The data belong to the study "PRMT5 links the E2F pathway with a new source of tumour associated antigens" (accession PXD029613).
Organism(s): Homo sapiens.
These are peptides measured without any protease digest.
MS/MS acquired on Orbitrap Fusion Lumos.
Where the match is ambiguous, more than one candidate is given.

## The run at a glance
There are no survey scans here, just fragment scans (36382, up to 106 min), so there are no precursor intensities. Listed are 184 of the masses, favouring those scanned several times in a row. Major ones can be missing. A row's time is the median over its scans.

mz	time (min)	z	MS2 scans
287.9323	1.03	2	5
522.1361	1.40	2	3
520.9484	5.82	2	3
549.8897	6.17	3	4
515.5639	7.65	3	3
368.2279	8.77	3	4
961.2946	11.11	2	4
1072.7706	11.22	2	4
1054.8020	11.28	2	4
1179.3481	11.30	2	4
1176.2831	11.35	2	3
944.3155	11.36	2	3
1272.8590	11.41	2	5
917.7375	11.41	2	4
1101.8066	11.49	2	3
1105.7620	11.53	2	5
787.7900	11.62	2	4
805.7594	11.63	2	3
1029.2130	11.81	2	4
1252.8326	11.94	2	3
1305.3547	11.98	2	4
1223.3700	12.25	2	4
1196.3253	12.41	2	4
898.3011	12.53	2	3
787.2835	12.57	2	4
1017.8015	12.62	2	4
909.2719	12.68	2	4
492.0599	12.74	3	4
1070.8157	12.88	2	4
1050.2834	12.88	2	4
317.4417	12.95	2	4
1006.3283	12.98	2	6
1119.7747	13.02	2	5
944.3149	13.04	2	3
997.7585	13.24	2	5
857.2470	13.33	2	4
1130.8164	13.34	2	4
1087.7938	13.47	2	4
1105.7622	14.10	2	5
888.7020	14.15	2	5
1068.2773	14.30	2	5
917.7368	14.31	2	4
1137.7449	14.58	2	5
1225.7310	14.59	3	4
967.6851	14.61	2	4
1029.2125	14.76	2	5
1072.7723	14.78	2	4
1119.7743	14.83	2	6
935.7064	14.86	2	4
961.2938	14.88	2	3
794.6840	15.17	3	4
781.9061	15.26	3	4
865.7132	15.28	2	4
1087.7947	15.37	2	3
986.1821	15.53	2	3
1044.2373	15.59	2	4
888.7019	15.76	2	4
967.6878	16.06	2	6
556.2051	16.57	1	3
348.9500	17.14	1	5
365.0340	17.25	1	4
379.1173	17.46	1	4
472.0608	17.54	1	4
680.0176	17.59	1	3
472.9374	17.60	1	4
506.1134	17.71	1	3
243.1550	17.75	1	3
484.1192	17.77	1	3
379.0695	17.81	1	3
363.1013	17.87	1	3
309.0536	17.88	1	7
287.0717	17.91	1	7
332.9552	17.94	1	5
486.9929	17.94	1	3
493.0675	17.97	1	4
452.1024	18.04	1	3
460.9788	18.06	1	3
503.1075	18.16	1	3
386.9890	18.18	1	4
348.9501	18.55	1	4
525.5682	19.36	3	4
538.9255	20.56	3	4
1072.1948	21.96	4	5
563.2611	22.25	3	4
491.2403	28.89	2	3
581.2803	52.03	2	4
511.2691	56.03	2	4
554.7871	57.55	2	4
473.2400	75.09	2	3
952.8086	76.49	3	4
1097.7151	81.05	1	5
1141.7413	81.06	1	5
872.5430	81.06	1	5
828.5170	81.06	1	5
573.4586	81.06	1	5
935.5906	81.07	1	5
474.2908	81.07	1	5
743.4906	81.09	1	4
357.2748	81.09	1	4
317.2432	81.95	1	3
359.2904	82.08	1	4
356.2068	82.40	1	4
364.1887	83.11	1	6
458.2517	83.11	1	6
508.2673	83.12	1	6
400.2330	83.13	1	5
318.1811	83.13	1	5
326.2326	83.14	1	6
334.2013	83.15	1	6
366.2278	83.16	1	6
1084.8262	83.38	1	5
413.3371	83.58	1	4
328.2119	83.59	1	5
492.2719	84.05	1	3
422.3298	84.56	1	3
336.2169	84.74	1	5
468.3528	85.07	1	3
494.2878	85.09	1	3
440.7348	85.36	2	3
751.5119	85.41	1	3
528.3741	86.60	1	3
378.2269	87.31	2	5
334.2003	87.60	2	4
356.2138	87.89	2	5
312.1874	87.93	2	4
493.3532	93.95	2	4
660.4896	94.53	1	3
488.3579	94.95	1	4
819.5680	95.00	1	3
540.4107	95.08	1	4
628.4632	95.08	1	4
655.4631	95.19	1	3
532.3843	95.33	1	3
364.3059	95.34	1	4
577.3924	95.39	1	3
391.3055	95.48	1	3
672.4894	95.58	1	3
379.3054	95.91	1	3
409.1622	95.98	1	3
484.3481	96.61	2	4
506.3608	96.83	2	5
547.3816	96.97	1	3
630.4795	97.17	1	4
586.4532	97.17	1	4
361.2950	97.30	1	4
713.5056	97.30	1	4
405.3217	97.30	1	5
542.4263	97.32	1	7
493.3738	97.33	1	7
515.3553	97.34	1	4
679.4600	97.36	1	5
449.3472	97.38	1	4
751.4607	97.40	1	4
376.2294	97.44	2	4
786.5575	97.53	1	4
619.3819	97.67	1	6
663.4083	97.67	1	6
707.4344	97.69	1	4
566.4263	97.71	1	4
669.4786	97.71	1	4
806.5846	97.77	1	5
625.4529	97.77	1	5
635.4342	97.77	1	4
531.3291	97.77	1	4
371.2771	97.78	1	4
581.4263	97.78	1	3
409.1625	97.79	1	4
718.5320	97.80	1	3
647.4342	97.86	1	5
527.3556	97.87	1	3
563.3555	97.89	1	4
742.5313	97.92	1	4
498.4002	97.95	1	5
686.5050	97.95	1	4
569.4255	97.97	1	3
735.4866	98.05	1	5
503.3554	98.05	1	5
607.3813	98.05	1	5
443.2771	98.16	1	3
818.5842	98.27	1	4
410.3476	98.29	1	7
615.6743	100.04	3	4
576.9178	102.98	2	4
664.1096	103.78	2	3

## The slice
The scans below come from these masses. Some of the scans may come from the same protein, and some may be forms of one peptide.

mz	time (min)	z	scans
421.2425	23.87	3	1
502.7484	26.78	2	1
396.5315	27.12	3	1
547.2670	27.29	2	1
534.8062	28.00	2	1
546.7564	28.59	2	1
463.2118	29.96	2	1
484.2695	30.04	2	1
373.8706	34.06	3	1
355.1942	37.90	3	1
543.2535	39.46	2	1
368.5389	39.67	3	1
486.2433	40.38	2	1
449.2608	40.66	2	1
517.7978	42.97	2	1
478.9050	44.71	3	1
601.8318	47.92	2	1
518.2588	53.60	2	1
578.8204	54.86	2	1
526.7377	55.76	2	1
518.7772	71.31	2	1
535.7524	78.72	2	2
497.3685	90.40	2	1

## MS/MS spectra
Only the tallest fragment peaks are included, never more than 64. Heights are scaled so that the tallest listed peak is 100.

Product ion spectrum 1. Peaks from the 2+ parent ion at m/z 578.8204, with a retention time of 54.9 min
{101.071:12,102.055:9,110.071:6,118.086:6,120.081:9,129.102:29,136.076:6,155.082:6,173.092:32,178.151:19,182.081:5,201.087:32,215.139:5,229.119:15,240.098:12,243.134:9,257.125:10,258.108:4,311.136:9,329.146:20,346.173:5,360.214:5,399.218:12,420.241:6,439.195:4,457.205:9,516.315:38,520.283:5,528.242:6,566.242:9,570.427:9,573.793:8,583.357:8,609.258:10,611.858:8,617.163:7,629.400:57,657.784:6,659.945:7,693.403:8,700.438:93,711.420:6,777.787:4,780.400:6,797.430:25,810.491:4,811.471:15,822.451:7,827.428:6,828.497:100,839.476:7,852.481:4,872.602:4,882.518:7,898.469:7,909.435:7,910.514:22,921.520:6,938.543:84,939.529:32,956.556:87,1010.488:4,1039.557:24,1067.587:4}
Identified fragments: 118.09 y1; 360.21 y3; 516.32 y4; 629.40 y5; 700.44 y6; 828.50 y7; 956.56 y8; 201.09 b2; 329.15 b3; 457.21 b4; 528.24 b5; 797.43 b7; 399.22 b7^2; 910.51 b8; 1039.56 b9; 520.28 b9^2; 229.12 y2-H2O; 810.49 y7-H2O; 811.47 y7-NH3; 938.54 y8-H2O; 939.53 y8-NH3; 1067.59 y9-H2O; 311.14 b3-H2O; 439.20 b4-H2O; 780.40 b7-NH3; 173.09 a2; 882.52 a8; 215.14 int(LE-CO); 240.10 int(EQ-H2O); 243.13 int(LE); 257.13 int(QQ); 258.11 int(EQ); 101.07 Imm-Q; 102.06 Imm-E
Top candidate: AEQQALRLEV
Confidence: firm

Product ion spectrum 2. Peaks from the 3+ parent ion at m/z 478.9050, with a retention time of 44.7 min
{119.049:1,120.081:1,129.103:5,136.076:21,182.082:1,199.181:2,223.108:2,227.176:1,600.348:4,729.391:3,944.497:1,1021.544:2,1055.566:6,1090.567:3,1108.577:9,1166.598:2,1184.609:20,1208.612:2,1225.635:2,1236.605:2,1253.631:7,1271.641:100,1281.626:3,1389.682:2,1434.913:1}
Identified fragments: 182.08 y1; 1055.57 y8; 1184.61 y9; 1271.64 y10; 1253.63 b10; 1166.60 y9-H2O; 1236.61 b10-NH3; 223.11 a2; 1225.64 a10; 120.08 Imm-F; 136.08 Imm-Y
Top candidate: YSEFVRRSVEY
Confidence: good

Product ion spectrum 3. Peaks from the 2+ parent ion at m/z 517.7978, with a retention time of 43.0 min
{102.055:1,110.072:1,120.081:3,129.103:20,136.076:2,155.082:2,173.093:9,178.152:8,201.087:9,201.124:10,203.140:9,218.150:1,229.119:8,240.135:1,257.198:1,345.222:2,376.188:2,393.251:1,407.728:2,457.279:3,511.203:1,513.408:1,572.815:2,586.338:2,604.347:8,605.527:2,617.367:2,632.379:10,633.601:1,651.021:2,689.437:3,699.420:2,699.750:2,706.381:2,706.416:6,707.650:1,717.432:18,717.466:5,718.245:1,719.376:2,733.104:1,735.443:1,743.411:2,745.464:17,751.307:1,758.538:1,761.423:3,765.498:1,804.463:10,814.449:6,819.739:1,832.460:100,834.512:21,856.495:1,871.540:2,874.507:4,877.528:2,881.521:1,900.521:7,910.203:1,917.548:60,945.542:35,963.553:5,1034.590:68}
Identified fragments: 203.14 y2; 706.42 y6; 834.51 y7; 963.55 y8; 201.09 b2; 457.28 b4; 604.35 b5; 717.43 b6; 832.46 b7; 945.54 b8; 586.34 b5-H2O; 699.42 b6-H2O; 814.45 b7-H2O; 407.73 b7-H2O^2; 173.09 a2; 689.44 a6; 804.46 a7; 917.55 a8; 1034.59 precursor; 201.12 int(ID-CO); 229.12 int(ID); 257.20 int(KK); 376.19 int(FID); 102.06 Imm-E; 120.08 Imm-F
Top candidate: AEKKFIDIA
Confidence: firm

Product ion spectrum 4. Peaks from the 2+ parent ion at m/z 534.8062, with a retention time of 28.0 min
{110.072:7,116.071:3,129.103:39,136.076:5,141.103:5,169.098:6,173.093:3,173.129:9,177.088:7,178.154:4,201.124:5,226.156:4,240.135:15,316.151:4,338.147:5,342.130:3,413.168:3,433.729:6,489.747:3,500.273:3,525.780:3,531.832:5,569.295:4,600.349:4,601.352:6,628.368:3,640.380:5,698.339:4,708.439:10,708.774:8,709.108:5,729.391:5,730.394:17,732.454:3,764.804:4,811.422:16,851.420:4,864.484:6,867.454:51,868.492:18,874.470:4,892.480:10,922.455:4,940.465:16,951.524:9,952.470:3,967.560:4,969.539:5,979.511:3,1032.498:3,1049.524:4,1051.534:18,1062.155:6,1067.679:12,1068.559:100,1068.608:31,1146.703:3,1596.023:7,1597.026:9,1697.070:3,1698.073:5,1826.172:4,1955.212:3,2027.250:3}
Identified fragments: 640.38 y5; 868.49 y7; 967.56 y8; 201.12 b2; 316.15 b3; 951.52 b8; 173.13 a2; 1068.61 precursor; 110.07 Imm-H
Top candidate: TVDIHKEKV
Confidence: good
Likely co-fragmented peptide: KELEKTYSA (2+), giving 177.09 y2; 500.27 b4; 569.30 y5; 628.37 b5; 698.34 y6; 811.42 y7; 892.48 b7; 940.47 y8; 979.51 b8

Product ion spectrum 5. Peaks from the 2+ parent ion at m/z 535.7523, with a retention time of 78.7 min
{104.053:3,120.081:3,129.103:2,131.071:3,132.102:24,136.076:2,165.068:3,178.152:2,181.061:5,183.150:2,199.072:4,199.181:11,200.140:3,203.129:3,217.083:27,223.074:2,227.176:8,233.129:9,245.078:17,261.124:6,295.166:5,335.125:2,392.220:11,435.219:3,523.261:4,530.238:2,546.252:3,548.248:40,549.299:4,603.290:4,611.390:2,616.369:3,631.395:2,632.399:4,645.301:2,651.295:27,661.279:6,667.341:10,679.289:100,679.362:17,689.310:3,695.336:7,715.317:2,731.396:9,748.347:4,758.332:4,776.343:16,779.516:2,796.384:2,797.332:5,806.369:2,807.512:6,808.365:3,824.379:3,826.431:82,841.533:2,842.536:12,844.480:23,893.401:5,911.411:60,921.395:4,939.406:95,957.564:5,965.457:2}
Identified fragments: 132.10 y1; 295.17 y2; 392.22 y3; 523.26 y4; 679.36 y5; 826.43 y6; 245.08 b2; 548.25 b4; 679.29 b5; 776.34 b6; 939.41 b7; 530.24 b4-H2O; 661.28 b5-H2O; 758.33 b6-H2O; 921.40 b7-H2O; 217.08 a2; 651.30 a5; 748.35 a6; 911.41 a7; 233.13 int(PY-CO); 261.12 int(PY); 435.22 int(FRM); 104.05 Imm-M; 120.08 Imm-F; 136.08 Imm-Y
Top candidate: DEFRMPYL
Confidence: firm

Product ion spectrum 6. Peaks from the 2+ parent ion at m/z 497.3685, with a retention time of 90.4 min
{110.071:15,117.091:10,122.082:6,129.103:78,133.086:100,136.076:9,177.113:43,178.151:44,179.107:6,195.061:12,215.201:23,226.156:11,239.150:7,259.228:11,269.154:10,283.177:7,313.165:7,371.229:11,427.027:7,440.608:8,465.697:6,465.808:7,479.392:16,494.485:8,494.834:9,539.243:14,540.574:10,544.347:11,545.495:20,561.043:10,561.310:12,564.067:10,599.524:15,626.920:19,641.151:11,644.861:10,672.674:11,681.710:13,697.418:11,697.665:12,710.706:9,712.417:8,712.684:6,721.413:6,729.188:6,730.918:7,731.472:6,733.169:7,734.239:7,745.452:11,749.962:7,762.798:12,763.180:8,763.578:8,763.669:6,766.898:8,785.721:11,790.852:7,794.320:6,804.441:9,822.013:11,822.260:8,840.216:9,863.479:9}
Identified fragments: -
Top candidate: unknown

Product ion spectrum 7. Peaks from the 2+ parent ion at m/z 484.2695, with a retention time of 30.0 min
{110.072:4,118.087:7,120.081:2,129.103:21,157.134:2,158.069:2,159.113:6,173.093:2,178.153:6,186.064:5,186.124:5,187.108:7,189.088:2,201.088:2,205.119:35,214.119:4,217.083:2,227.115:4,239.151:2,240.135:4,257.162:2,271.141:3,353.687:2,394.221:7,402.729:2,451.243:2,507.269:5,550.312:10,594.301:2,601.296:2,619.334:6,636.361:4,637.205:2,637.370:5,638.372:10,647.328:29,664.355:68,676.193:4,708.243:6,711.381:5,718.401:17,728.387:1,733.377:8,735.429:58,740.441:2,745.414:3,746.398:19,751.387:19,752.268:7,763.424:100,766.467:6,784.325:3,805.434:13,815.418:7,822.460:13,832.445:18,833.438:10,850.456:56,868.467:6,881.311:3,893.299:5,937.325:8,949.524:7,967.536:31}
Identified fragments: 118.09 y1; 205.12 y2; 711.38 y7; 257.16 b2; 394.22 b3; 451.24 b4; 550.31 b5; 664.36 b6; 763.42 b7; 850.46 b8; 187.11 y2-H2O; 239.15 b2-H2O; 240.14 b2-NH3; 647.33 b6-NH3; 745.41 b7-H2O; 746.40 b7-NH3; 832.45 b8-H2O; 636.36 a6; 735.43 a7; 822.46 a8; 967.54 precursor; 186.12 int(VN-CO); 214.12 int(VN); 271.14 int(GVN); 110.07 Imm-H
Top candidate: KQHGVNVSV
Confidence: firm

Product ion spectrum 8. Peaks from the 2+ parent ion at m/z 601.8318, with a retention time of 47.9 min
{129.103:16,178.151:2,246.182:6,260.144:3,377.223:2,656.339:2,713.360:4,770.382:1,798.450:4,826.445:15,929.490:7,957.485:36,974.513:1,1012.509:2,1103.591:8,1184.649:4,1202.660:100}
Identified fragments: 246.18 y2; 377.22 y3; 656.34 b6; 713.36 b7; 826.45 b8; 957.49 b9; 798.45 a8; 929.49 a9; 1202.66 precursor
Top candidate: RLGEAEGLMKV
Confidence: good

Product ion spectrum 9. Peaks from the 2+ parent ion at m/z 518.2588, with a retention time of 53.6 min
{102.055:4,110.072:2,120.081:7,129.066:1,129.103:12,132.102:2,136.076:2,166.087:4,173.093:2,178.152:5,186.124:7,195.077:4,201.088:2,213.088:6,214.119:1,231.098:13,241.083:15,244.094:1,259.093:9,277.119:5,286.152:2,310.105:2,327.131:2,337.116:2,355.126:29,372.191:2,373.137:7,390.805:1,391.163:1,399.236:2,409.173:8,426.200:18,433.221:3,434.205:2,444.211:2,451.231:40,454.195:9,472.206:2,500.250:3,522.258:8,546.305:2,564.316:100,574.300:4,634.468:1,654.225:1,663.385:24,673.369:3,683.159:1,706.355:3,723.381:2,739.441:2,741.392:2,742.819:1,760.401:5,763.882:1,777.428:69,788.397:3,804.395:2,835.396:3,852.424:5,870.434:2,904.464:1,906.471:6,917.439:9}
Identified fragments: 166.09 y1; 451.23 y3; 564.32 y4; 663.39 y5; 777.43 y6; 906.47 y7; 259.09 b2; 373.14 b3; 472.21 b4; 741.39 b6; 870.43 b7; 277.12 y2-H2O; 433.22 y3-H2O; 434.21 y3-NH3; 546.31 y4-H2O; 760.40 y6-NH3; 241.08 b2-H2O; 355.13 b3-H2O; 454.20 b4-H2O; 723.38 b6-H2O; 852.42 b7-H2O; 102.06 a1; 231.10 a2; 444.21 a4; 186.12 int(NV-CO); 214.12 int(NV); 244.09 int(EN); 286.15 int(RE); 399.24 int(IRE); 120.08 Imm-F
Top candidate: EENVIREF
Confidence: firm

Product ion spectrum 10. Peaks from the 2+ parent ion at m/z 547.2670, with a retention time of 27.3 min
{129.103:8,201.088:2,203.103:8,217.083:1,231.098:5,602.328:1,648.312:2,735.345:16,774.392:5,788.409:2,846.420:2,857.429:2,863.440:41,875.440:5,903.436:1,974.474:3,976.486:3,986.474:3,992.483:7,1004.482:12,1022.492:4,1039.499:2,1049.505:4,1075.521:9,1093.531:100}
Identified fragments: 648.31 y5; 735.35 y6; 863.44 y7; 992.48 y8; 231.10 b2; 602.33 b5; 788.41 b6; 875.44 b7; 1004.48 b8; 201.09 y2-H2O; 846.42 y7-NH3; 974.47 y8-H2O; 857.43 b7-H2O; 986.47 b8-H2O; 203.10 a2; 976.49 a8; 1093.53 precursor; 217.08 int(SE)
Top candidate: TEKSRWSEA
Confidence: firm

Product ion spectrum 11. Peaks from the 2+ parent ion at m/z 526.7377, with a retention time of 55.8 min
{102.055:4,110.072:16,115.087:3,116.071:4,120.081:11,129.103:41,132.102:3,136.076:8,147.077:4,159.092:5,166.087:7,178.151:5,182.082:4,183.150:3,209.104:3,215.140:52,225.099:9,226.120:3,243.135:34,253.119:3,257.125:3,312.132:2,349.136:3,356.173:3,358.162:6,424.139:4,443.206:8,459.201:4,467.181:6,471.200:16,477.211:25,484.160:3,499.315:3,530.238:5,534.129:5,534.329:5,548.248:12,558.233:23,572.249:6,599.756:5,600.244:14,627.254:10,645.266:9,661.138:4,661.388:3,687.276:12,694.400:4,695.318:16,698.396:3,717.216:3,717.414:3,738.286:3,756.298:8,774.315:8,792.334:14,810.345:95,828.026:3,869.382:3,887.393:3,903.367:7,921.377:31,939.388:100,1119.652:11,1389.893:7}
Identified fragments: 166.09 y1; 253.12 y2; 477.21 y4; 548.25 y5; 695.32 y6; 810.35 y7; 939.39 y8; 243.14 b2; 358.16 b3; 887.39 b8; 459.20 y4-H2O; 530.24 y5-H2O; 792.33 y7-H2O; 921.38 y8-H2O; 869.38 b8-H2O; 215.14 a2; 209.10 int(AH); 225.10 int(HS); 312.13 int(HSS); 356.17 int(FAH); 443.21 int(FAHS); 471.20 int(DFAH); 102.06 Imm-E; 110.07 Imm-H; 120.08 Imm-F
Top candidate: IEDFAHSSF
Confidence: firm

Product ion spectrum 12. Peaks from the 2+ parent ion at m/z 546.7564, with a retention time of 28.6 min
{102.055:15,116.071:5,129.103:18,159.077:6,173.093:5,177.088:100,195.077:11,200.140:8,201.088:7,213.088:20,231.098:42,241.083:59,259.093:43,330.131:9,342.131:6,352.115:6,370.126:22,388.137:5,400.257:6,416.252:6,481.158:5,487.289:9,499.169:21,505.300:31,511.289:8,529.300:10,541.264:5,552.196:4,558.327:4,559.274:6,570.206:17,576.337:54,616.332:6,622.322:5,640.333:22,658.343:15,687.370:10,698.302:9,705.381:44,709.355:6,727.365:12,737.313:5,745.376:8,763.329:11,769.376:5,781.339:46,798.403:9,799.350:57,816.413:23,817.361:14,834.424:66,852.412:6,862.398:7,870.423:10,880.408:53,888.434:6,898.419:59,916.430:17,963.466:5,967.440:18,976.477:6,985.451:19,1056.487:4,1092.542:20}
Identified fragments: 177.09 y2; 505.30 y5; 576.34 y6; 705.38 y7; 834.42 y8; 963.47 y9; 259.09 b2; 388.14 b3; 817.36 b7; 916.43 b8; 159.08 y2-H2O; 487.29 y5-H2O; 558.33 y6-H2O; 687.37 y7-H2O; 816.41 y8-H2O; 241.08 b2-H2O; 370.13 b3-H2O; 499.17 b4-H2O; 570.21 b5-H2O; 698.30 b6-H2O; 799.35 b7-H2O; 898.42 b8-H2O; 985.45 b9-H2O; 102.06 a1; 231.10 a2; 888.43 a8; 173.09 int(EA-CO); 200.14 int(AK); 201.09 int(EA); 330.13 int(EEA); 400.26 int(AKTV); 416.25 int(KTVS)
Top candidate: EEEEAKTVSA
Confidence: firm

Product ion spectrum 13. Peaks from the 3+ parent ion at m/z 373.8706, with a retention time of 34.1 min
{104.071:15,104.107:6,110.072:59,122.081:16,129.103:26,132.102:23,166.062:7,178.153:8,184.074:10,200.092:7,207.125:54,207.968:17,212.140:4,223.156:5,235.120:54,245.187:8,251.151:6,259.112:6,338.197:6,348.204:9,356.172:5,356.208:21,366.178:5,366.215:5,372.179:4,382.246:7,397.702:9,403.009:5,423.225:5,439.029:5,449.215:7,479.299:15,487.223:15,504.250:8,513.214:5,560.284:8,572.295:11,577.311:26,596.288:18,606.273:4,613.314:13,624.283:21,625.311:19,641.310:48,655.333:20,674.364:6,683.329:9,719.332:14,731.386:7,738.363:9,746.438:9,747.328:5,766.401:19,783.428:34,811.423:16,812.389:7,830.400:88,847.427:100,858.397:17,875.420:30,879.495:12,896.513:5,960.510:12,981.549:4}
Identified fragments: 132.10 y1; 245.19 y2; 382.25 y3; 479.30 y4; 731.39 y6; 504.25 b4; 641.31 b5; 738.36 b6; 875.42 b7; 212.14 b2-CH4SO; 259.11 b2-NH3; 487.22 b4-NH3; 577.31 b5-CH4SO; 624.28 b5-NH3; 674.36 b6-CH4SO; 811.42 b7-CH4SO; 858.40 b7-NH3; 613.31 a5; 847.43 a7; 348.20 int(PHI); 366.18 int(LDH); 372.18 int(HPH); 513.21 int(M[Oxidation]LDH); 110.07 Imm-H
Top candidate: KM[Oxidation]LDHPHII
Confidence: firm

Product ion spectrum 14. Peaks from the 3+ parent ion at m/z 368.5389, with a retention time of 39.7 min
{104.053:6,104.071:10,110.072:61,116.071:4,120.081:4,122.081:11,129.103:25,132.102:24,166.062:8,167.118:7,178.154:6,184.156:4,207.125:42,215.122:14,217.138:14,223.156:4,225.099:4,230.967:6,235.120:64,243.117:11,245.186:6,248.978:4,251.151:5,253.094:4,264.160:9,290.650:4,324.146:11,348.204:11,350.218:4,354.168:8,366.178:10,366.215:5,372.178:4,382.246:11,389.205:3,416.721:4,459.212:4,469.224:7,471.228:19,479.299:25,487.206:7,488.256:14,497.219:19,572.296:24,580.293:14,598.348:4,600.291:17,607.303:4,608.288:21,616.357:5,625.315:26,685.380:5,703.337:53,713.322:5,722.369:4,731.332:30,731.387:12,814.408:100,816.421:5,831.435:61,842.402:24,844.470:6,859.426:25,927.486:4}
Compared with scan 13, this peptide measures about 16.00 Da lighter. Shared peaks include that scan's y1, y2, y3, y4 and y6. Shifted by that mass: scan 13's b4 to 488.26, b5 to 625.32, b6 to 722.37, b7 to 859.43.
Identified fragments: 132.10 y1; 245.19 y2; 382.25 y3; 479.30 y4; 616.36 y5; 731.39 y6; 844.47 y7; 488.26 b4; 625.32 b5; 722.37 b6; 859.43 b7; 243.12 b2-NH3; 471.23 b4-NH3; 607.30 b5-H2O; 608.29 b5-NH3; 842.40 b7-NH3; 831.44 a7; 348.20 int(PHI); 366.18 int(LDH); 372.18 int(HPH); 487.21 int(DHPH); 497.22 int(MLDH); 104.05 Imm-M; 110.07 Imm-H
Top candidate: KMLDHPHII
Confidence: firm

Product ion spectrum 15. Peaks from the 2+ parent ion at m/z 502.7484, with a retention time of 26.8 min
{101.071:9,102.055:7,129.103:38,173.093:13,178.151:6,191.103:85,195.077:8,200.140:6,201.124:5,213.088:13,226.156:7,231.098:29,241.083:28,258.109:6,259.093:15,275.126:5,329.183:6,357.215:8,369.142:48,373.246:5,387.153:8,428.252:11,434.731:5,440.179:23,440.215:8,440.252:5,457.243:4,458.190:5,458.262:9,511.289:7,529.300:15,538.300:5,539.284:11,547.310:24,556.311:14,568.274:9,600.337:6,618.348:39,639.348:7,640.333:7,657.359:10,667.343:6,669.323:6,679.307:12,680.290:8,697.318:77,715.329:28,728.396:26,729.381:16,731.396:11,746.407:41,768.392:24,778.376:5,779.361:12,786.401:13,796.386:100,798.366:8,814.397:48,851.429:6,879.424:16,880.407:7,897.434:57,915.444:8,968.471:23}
Identified fragments: 191.10 y2; 547.31 y5; 618.35 y6; 746.41 y7; 259.09 b2; 387.15 b3; 458.19 b4; 715.33 b6; 814.40 b7; 915.44 b8; 173.09 y2-H2O; 529.30 y5-H2O; 600.34 y6-H2O; 728.40 y7-H2O; 729.38 y7-NH3; 241.08 b2-H2O; 369.14 b3-H2O; 440.18 b4-H2O; 568.27 b5-H2O; 697.32 b6-H2O; 796.39 b7-H2O; 897.43 b8-H2O; 102.06 a1; 231.10 a2; 786.40 a7; 200.14 int(AK); 201.12 int(VT); 258.11 int(EQ); 329.18 int(AKE); 357.22 int(KEV); 428.25 int(AKEV); 457.24 int(EQAK); 458.26 int(KEVT); 101.07 Imm-Q
Top candidate: EEQAKEVTA
Confidence: firm

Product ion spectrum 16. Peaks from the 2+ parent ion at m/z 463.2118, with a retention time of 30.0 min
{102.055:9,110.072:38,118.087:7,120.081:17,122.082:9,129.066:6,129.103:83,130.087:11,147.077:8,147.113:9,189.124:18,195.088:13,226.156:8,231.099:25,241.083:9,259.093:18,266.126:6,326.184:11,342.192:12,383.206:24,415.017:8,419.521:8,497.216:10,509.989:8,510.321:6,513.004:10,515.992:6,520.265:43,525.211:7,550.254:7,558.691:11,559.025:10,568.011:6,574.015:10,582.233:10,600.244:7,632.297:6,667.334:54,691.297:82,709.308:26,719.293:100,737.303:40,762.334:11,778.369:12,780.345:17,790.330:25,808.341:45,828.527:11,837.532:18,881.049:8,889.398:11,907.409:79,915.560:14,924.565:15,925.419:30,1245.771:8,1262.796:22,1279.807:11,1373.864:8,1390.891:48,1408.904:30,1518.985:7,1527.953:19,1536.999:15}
Identified fragments: 118.09 y1; 189.12 y2; 326.18 y3; 383.21 y4; 520.27 y5; 667.33 y6; 259.09 b2; 600.24 b5; 737.30 b6; 808.34 b7; 778.37 y7-H2O; 241.08 b2-H2O; 525.21 b4-H2O; 582.23 b5-H2O; 719.29 b6-H2O; 790.33 b7-H2O; 102.06 a1; 231.10 a2; 709.31 a6; 780.35 a7; 925.42 precursor; 195.09 int(HG); 266.13 int(GHA); 110.07 Imm-H; 120.08 Imm-F
Top candidate: EEFHGHAV
Confidence: firm

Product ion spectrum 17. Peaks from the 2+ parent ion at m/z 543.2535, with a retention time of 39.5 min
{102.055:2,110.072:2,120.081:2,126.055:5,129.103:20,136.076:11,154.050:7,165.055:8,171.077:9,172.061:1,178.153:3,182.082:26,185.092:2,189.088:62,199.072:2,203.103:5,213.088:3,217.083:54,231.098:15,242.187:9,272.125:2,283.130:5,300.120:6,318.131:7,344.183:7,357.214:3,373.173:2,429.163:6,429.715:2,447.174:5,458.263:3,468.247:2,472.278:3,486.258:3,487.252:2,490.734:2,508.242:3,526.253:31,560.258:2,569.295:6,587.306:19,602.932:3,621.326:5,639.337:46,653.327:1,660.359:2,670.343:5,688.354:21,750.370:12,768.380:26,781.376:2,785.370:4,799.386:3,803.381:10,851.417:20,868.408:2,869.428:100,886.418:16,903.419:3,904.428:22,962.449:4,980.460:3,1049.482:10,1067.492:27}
Identified fragments: 182.08 y1; 283.13 y2; 526.25 y4; 639.34 y5; 768.38 y6; 869.43 y7; 217.08 b2; 318.13 b3; 447.17 b4; 560.26 b5; 688.35 b6; 803.38 b7; 904.43 b8; 508.24 y4-H2O; 621.33 y5-H2O; 750.37 y6-H2O; 851.42 y7-H2O; 980.46 y8-H2O; 490.73 y8-H2O^2; 199.07 b2-H2O; 300.12 b3-H2O; 429.16 b4-H2O; 670.34 b6-H2O; 785.37 b7-H2O; 886.42 b8-H2O; 189.09 a2; 660.36 a6; 203.10 int(ET-CO); 213.09 int(ET-H2O); 231.10 int(ET); 242.19 int(LK); 344.18 int(TEL); 357.21 int(LKD); 458.26 int(LKDT); 472.28 int(TELK); 486.26 int(ELKD); 102.06 Imm-E; 136.08 Imm-Y
Top candidate: SETELKDTY
Confidence: firm

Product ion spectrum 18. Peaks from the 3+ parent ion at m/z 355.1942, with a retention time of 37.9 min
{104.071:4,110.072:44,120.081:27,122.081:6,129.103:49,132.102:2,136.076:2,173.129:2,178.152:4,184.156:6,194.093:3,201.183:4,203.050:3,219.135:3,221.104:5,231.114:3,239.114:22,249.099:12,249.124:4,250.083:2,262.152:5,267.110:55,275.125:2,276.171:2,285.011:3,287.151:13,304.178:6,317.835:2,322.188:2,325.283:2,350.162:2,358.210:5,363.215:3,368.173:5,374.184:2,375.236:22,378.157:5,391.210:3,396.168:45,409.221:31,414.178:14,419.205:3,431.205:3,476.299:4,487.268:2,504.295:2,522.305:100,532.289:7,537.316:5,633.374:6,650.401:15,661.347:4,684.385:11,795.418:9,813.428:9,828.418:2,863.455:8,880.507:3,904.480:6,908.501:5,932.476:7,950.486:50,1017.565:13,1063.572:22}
Identified fragments: 132.10 y1; 219.14 y2; 375.24 y3; 522.31 y4; 650.40 y5; 267.11 b2; 414.18 b3; 932.48 b7; 358.21 y3-NH3; 504.30 y4-H2O; 633.37 y5-NH3; 908.50 y7-H2O; 249.10 b2-H2O; 396.17 b3-H2O; 828.42 b6-NH3; 239.11 a2; 904.48 a7; 532.29 precursor^2; 1063.57 precursor; 276.17 int(FK); 304.18 int(FR); 391.21 int(FRS); 110.07 Imm-H; 120.08 Imm-F
Top candidate: HEFKFRSI
Confidence: firm

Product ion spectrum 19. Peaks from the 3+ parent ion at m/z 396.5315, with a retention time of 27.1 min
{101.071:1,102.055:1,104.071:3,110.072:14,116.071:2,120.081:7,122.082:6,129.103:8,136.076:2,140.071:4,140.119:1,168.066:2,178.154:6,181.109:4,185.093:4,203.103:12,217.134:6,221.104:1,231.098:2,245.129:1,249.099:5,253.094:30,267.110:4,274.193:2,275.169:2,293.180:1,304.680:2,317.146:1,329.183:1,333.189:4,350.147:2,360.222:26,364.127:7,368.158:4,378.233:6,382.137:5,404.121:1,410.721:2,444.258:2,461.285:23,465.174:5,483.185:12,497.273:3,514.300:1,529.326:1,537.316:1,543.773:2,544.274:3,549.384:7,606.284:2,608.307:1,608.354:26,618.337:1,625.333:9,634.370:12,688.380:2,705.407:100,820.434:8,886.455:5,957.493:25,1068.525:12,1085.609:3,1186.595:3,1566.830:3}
Identified fragments: 333.19 y3; 461.29 y4; 608.35 y5; 304.68 y5^2; 705.41 y6; 820.43 y7; 410.72 y7^2; 957.49 y8; 543.77 y9^2; 231.10 b2; 368.16 b3; 483.19 b4; 444.26 y4-NH3; 688.38 y6-NH3; 1068.53 y9-H2O; 350.15 b3-H2O; 465.17 b4-H2O; 203.10 a2; 217.13 int(PF-CO); 245.13 int(PF); 249.10 int(EH-H2O); 253.09 int(HD); 267.11 int(EH); 364.13 int(EHD-H2O); 382.14 int(EHD); 529.33 int(PFKR); 102.06 Imm-E; 110.07 Imm-H; 120.08 Imm-F
Top candidate: TEHDPFKRSA
Confidence: firm

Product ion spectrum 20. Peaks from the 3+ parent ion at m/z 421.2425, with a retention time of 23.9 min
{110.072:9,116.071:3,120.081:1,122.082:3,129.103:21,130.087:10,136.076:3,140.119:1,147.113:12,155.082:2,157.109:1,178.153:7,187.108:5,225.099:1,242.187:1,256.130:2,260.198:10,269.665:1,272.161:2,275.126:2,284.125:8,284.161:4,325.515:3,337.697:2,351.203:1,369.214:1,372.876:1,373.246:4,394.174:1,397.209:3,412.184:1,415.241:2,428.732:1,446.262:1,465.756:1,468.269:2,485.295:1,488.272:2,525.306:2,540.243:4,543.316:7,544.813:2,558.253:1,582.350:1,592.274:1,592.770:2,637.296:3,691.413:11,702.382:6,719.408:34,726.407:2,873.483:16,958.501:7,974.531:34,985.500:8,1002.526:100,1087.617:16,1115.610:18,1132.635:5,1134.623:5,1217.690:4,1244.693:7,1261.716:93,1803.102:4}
Identified fragments: 147.11 y1; 260.20 y2; 446.26 y4; 543.32 y5; 272.16 y5^2; 157.11 b2^2; 485.30 b4; 582.35 b5; 719.41 b6; 873.48 b8; 1002.53 b9; 1115.61 b10; 129.10 y1-H2O; 130.09 y1-NH3; 242.19 y2-H2O; 525.31 y5-H2O; 468.27 b4-NH3; 702.38 b6-NH3; 351.20 b6-H2O^2; 428.73 b8-NH3^2; 985.50 b9-NH3; 691.41 a6; 974.53 a9; 1087.62 a10; 415.24 precursor-H2O^3; 1261.72 precursor; 155.08 int(PG); 284.13 int(PGE); 397.21 int(PGEL); 110.07 Imm-H
Top candidate: RRATPHPGELK
Confidence: firm

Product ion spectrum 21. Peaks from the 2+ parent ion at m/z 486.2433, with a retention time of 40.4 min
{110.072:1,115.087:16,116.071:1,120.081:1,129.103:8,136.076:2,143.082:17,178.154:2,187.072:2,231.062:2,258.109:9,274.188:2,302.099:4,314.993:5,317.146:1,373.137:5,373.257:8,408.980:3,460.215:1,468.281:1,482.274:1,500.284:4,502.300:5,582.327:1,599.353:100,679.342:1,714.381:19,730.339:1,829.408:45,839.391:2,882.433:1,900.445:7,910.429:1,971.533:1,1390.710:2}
Identified fragments: 274.19 y2; 373.26 y3; 502.30 y4; 599.35 y5; 714.38 y6; 829.41 y7; 900.45 y8; 143.08 b2; 258.11 b3; 373.14 b4; 582.33 y5-NH3; 882.43 y8-H2O; 115.09 a2; 187.07 int(AD); 231.06 int(DD); 302.10 int(ADD); 482.27 int(PEVR)
Top candidate: AADDPEVRV
Confidence: firm

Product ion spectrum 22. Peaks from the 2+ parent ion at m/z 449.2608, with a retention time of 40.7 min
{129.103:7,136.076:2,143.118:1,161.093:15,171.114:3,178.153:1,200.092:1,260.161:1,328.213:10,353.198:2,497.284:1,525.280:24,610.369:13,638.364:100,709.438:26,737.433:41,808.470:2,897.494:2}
Identified fragments: 161.09 y2; 260.16 y3; 525.28 b5; 638.36 b6; 737.43 b7; 808.47 b8; 497.28 a5; 610.37 a6; 709.44 a7; 143.12 int(VA-CO); 171.11 int(VA)
Top candidate: REAPALVAA
Confidence: firm

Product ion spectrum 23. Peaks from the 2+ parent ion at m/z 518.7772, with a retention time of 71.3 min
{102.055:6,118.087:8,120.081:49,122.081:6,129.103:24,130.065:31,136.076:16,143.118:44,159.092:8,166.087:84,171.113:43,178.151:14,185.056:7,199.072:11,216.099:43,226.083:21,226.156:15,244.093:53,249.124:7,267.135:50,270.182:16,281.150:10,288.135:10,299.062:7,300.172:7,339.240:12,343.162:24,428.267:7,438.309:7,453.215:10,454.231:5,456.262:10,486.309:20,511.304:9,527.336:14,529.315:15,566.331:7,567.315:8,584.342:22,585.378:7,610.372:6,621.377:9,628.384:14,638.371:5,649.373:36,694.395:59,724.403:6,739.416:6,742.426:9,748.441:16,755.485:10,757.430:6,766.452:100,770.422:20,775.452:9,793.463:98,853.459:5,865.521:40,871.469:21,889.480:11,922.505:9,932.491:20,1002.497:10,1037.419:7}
Identified fragments: 166.09 y1; 267.14 y2; 453.22 y3; 694.40 y5; 793.46 y6; 922.51 y7; 244.09 b2; 343.16 b3; 584.34 b5; 770.42 b6; 871.47 b7; 249.12 y2-H2O; 775.45 y6-H2O; 226.08 b2-H2O; 454.23 b4-NH3; 566.33 b5-H2O; 567.32 b5-NH3; 853.46 b7-H2O; 216.10 a2; 742.43 a6; 288.14 int(WT); 300.17 int(LW); 428.27 int(KLW); 527.34 int(VKLW); 529.32 int(KLWT); 102.06 Imm-E; 120.08 Imm-F; 159.09 Imm-W
Top candidate: NEVKLWTF
Confidence: firm

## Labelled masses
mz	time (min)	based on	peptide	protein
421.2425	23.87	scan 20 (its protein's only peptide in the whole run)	RRATPHPGELK	LRRC1 (rests on one peptide)
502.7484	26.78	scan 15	EEQAKEVTA	EIF4G1
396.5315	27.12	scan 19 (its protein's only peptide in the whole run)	TEHDPFKRSA	RUNDC1 (rests on one peptide)
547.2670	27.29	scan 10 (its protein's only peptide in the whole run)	TEKSRWSEA	ALKBH7 (rests on one peptide)
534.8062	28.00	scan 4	TVDIHKEKV	ABI2 (or a close relative)
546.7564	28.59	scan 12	EEEEAKTVSA	NUDCD3
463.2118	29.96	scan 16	EEFHGHAV	RIC8A
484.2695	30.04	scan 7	KQHGVNVSV	UBAP2L
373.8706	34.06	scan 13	KM[Oxidation]LDHPHII	SIK2
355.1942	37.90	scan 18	HEFKFRSI	RNPEP
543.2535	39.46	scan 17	SETELKDTY	PSMD2
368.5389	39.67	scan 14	KMLDHPHII	SIK2
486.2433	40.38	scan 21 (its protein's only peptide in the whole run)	AADDPEVRV	EFNA1 (rests on one peptide)
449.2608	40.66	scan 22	REAPALVAA	DENND6A
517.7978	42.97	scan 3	AEKKFIDIA	DNAJC3
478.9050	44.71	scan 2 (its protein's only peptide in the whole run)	YSEFVRRSVEY	ALDH1A3 (rests on one peptide)
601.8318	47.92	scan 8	RLGEAEGLMKV	SLC38A10
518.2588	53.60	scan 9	EENVIREF	TMX2
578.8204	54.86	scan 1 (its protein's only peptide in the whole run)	AEQQALRLEV	CARM1 (rests on one peptide)
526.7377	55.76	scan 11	IEDFAHSSF	IDH1
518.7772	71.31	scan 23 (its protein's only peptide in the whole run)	NEVKLWTF	SETD3 (rests on one peptide)
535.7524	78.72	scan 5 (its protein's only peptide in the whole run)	DEFRMPYL	STAU1 (rests on one peptide)
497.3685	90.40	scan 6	unknown	-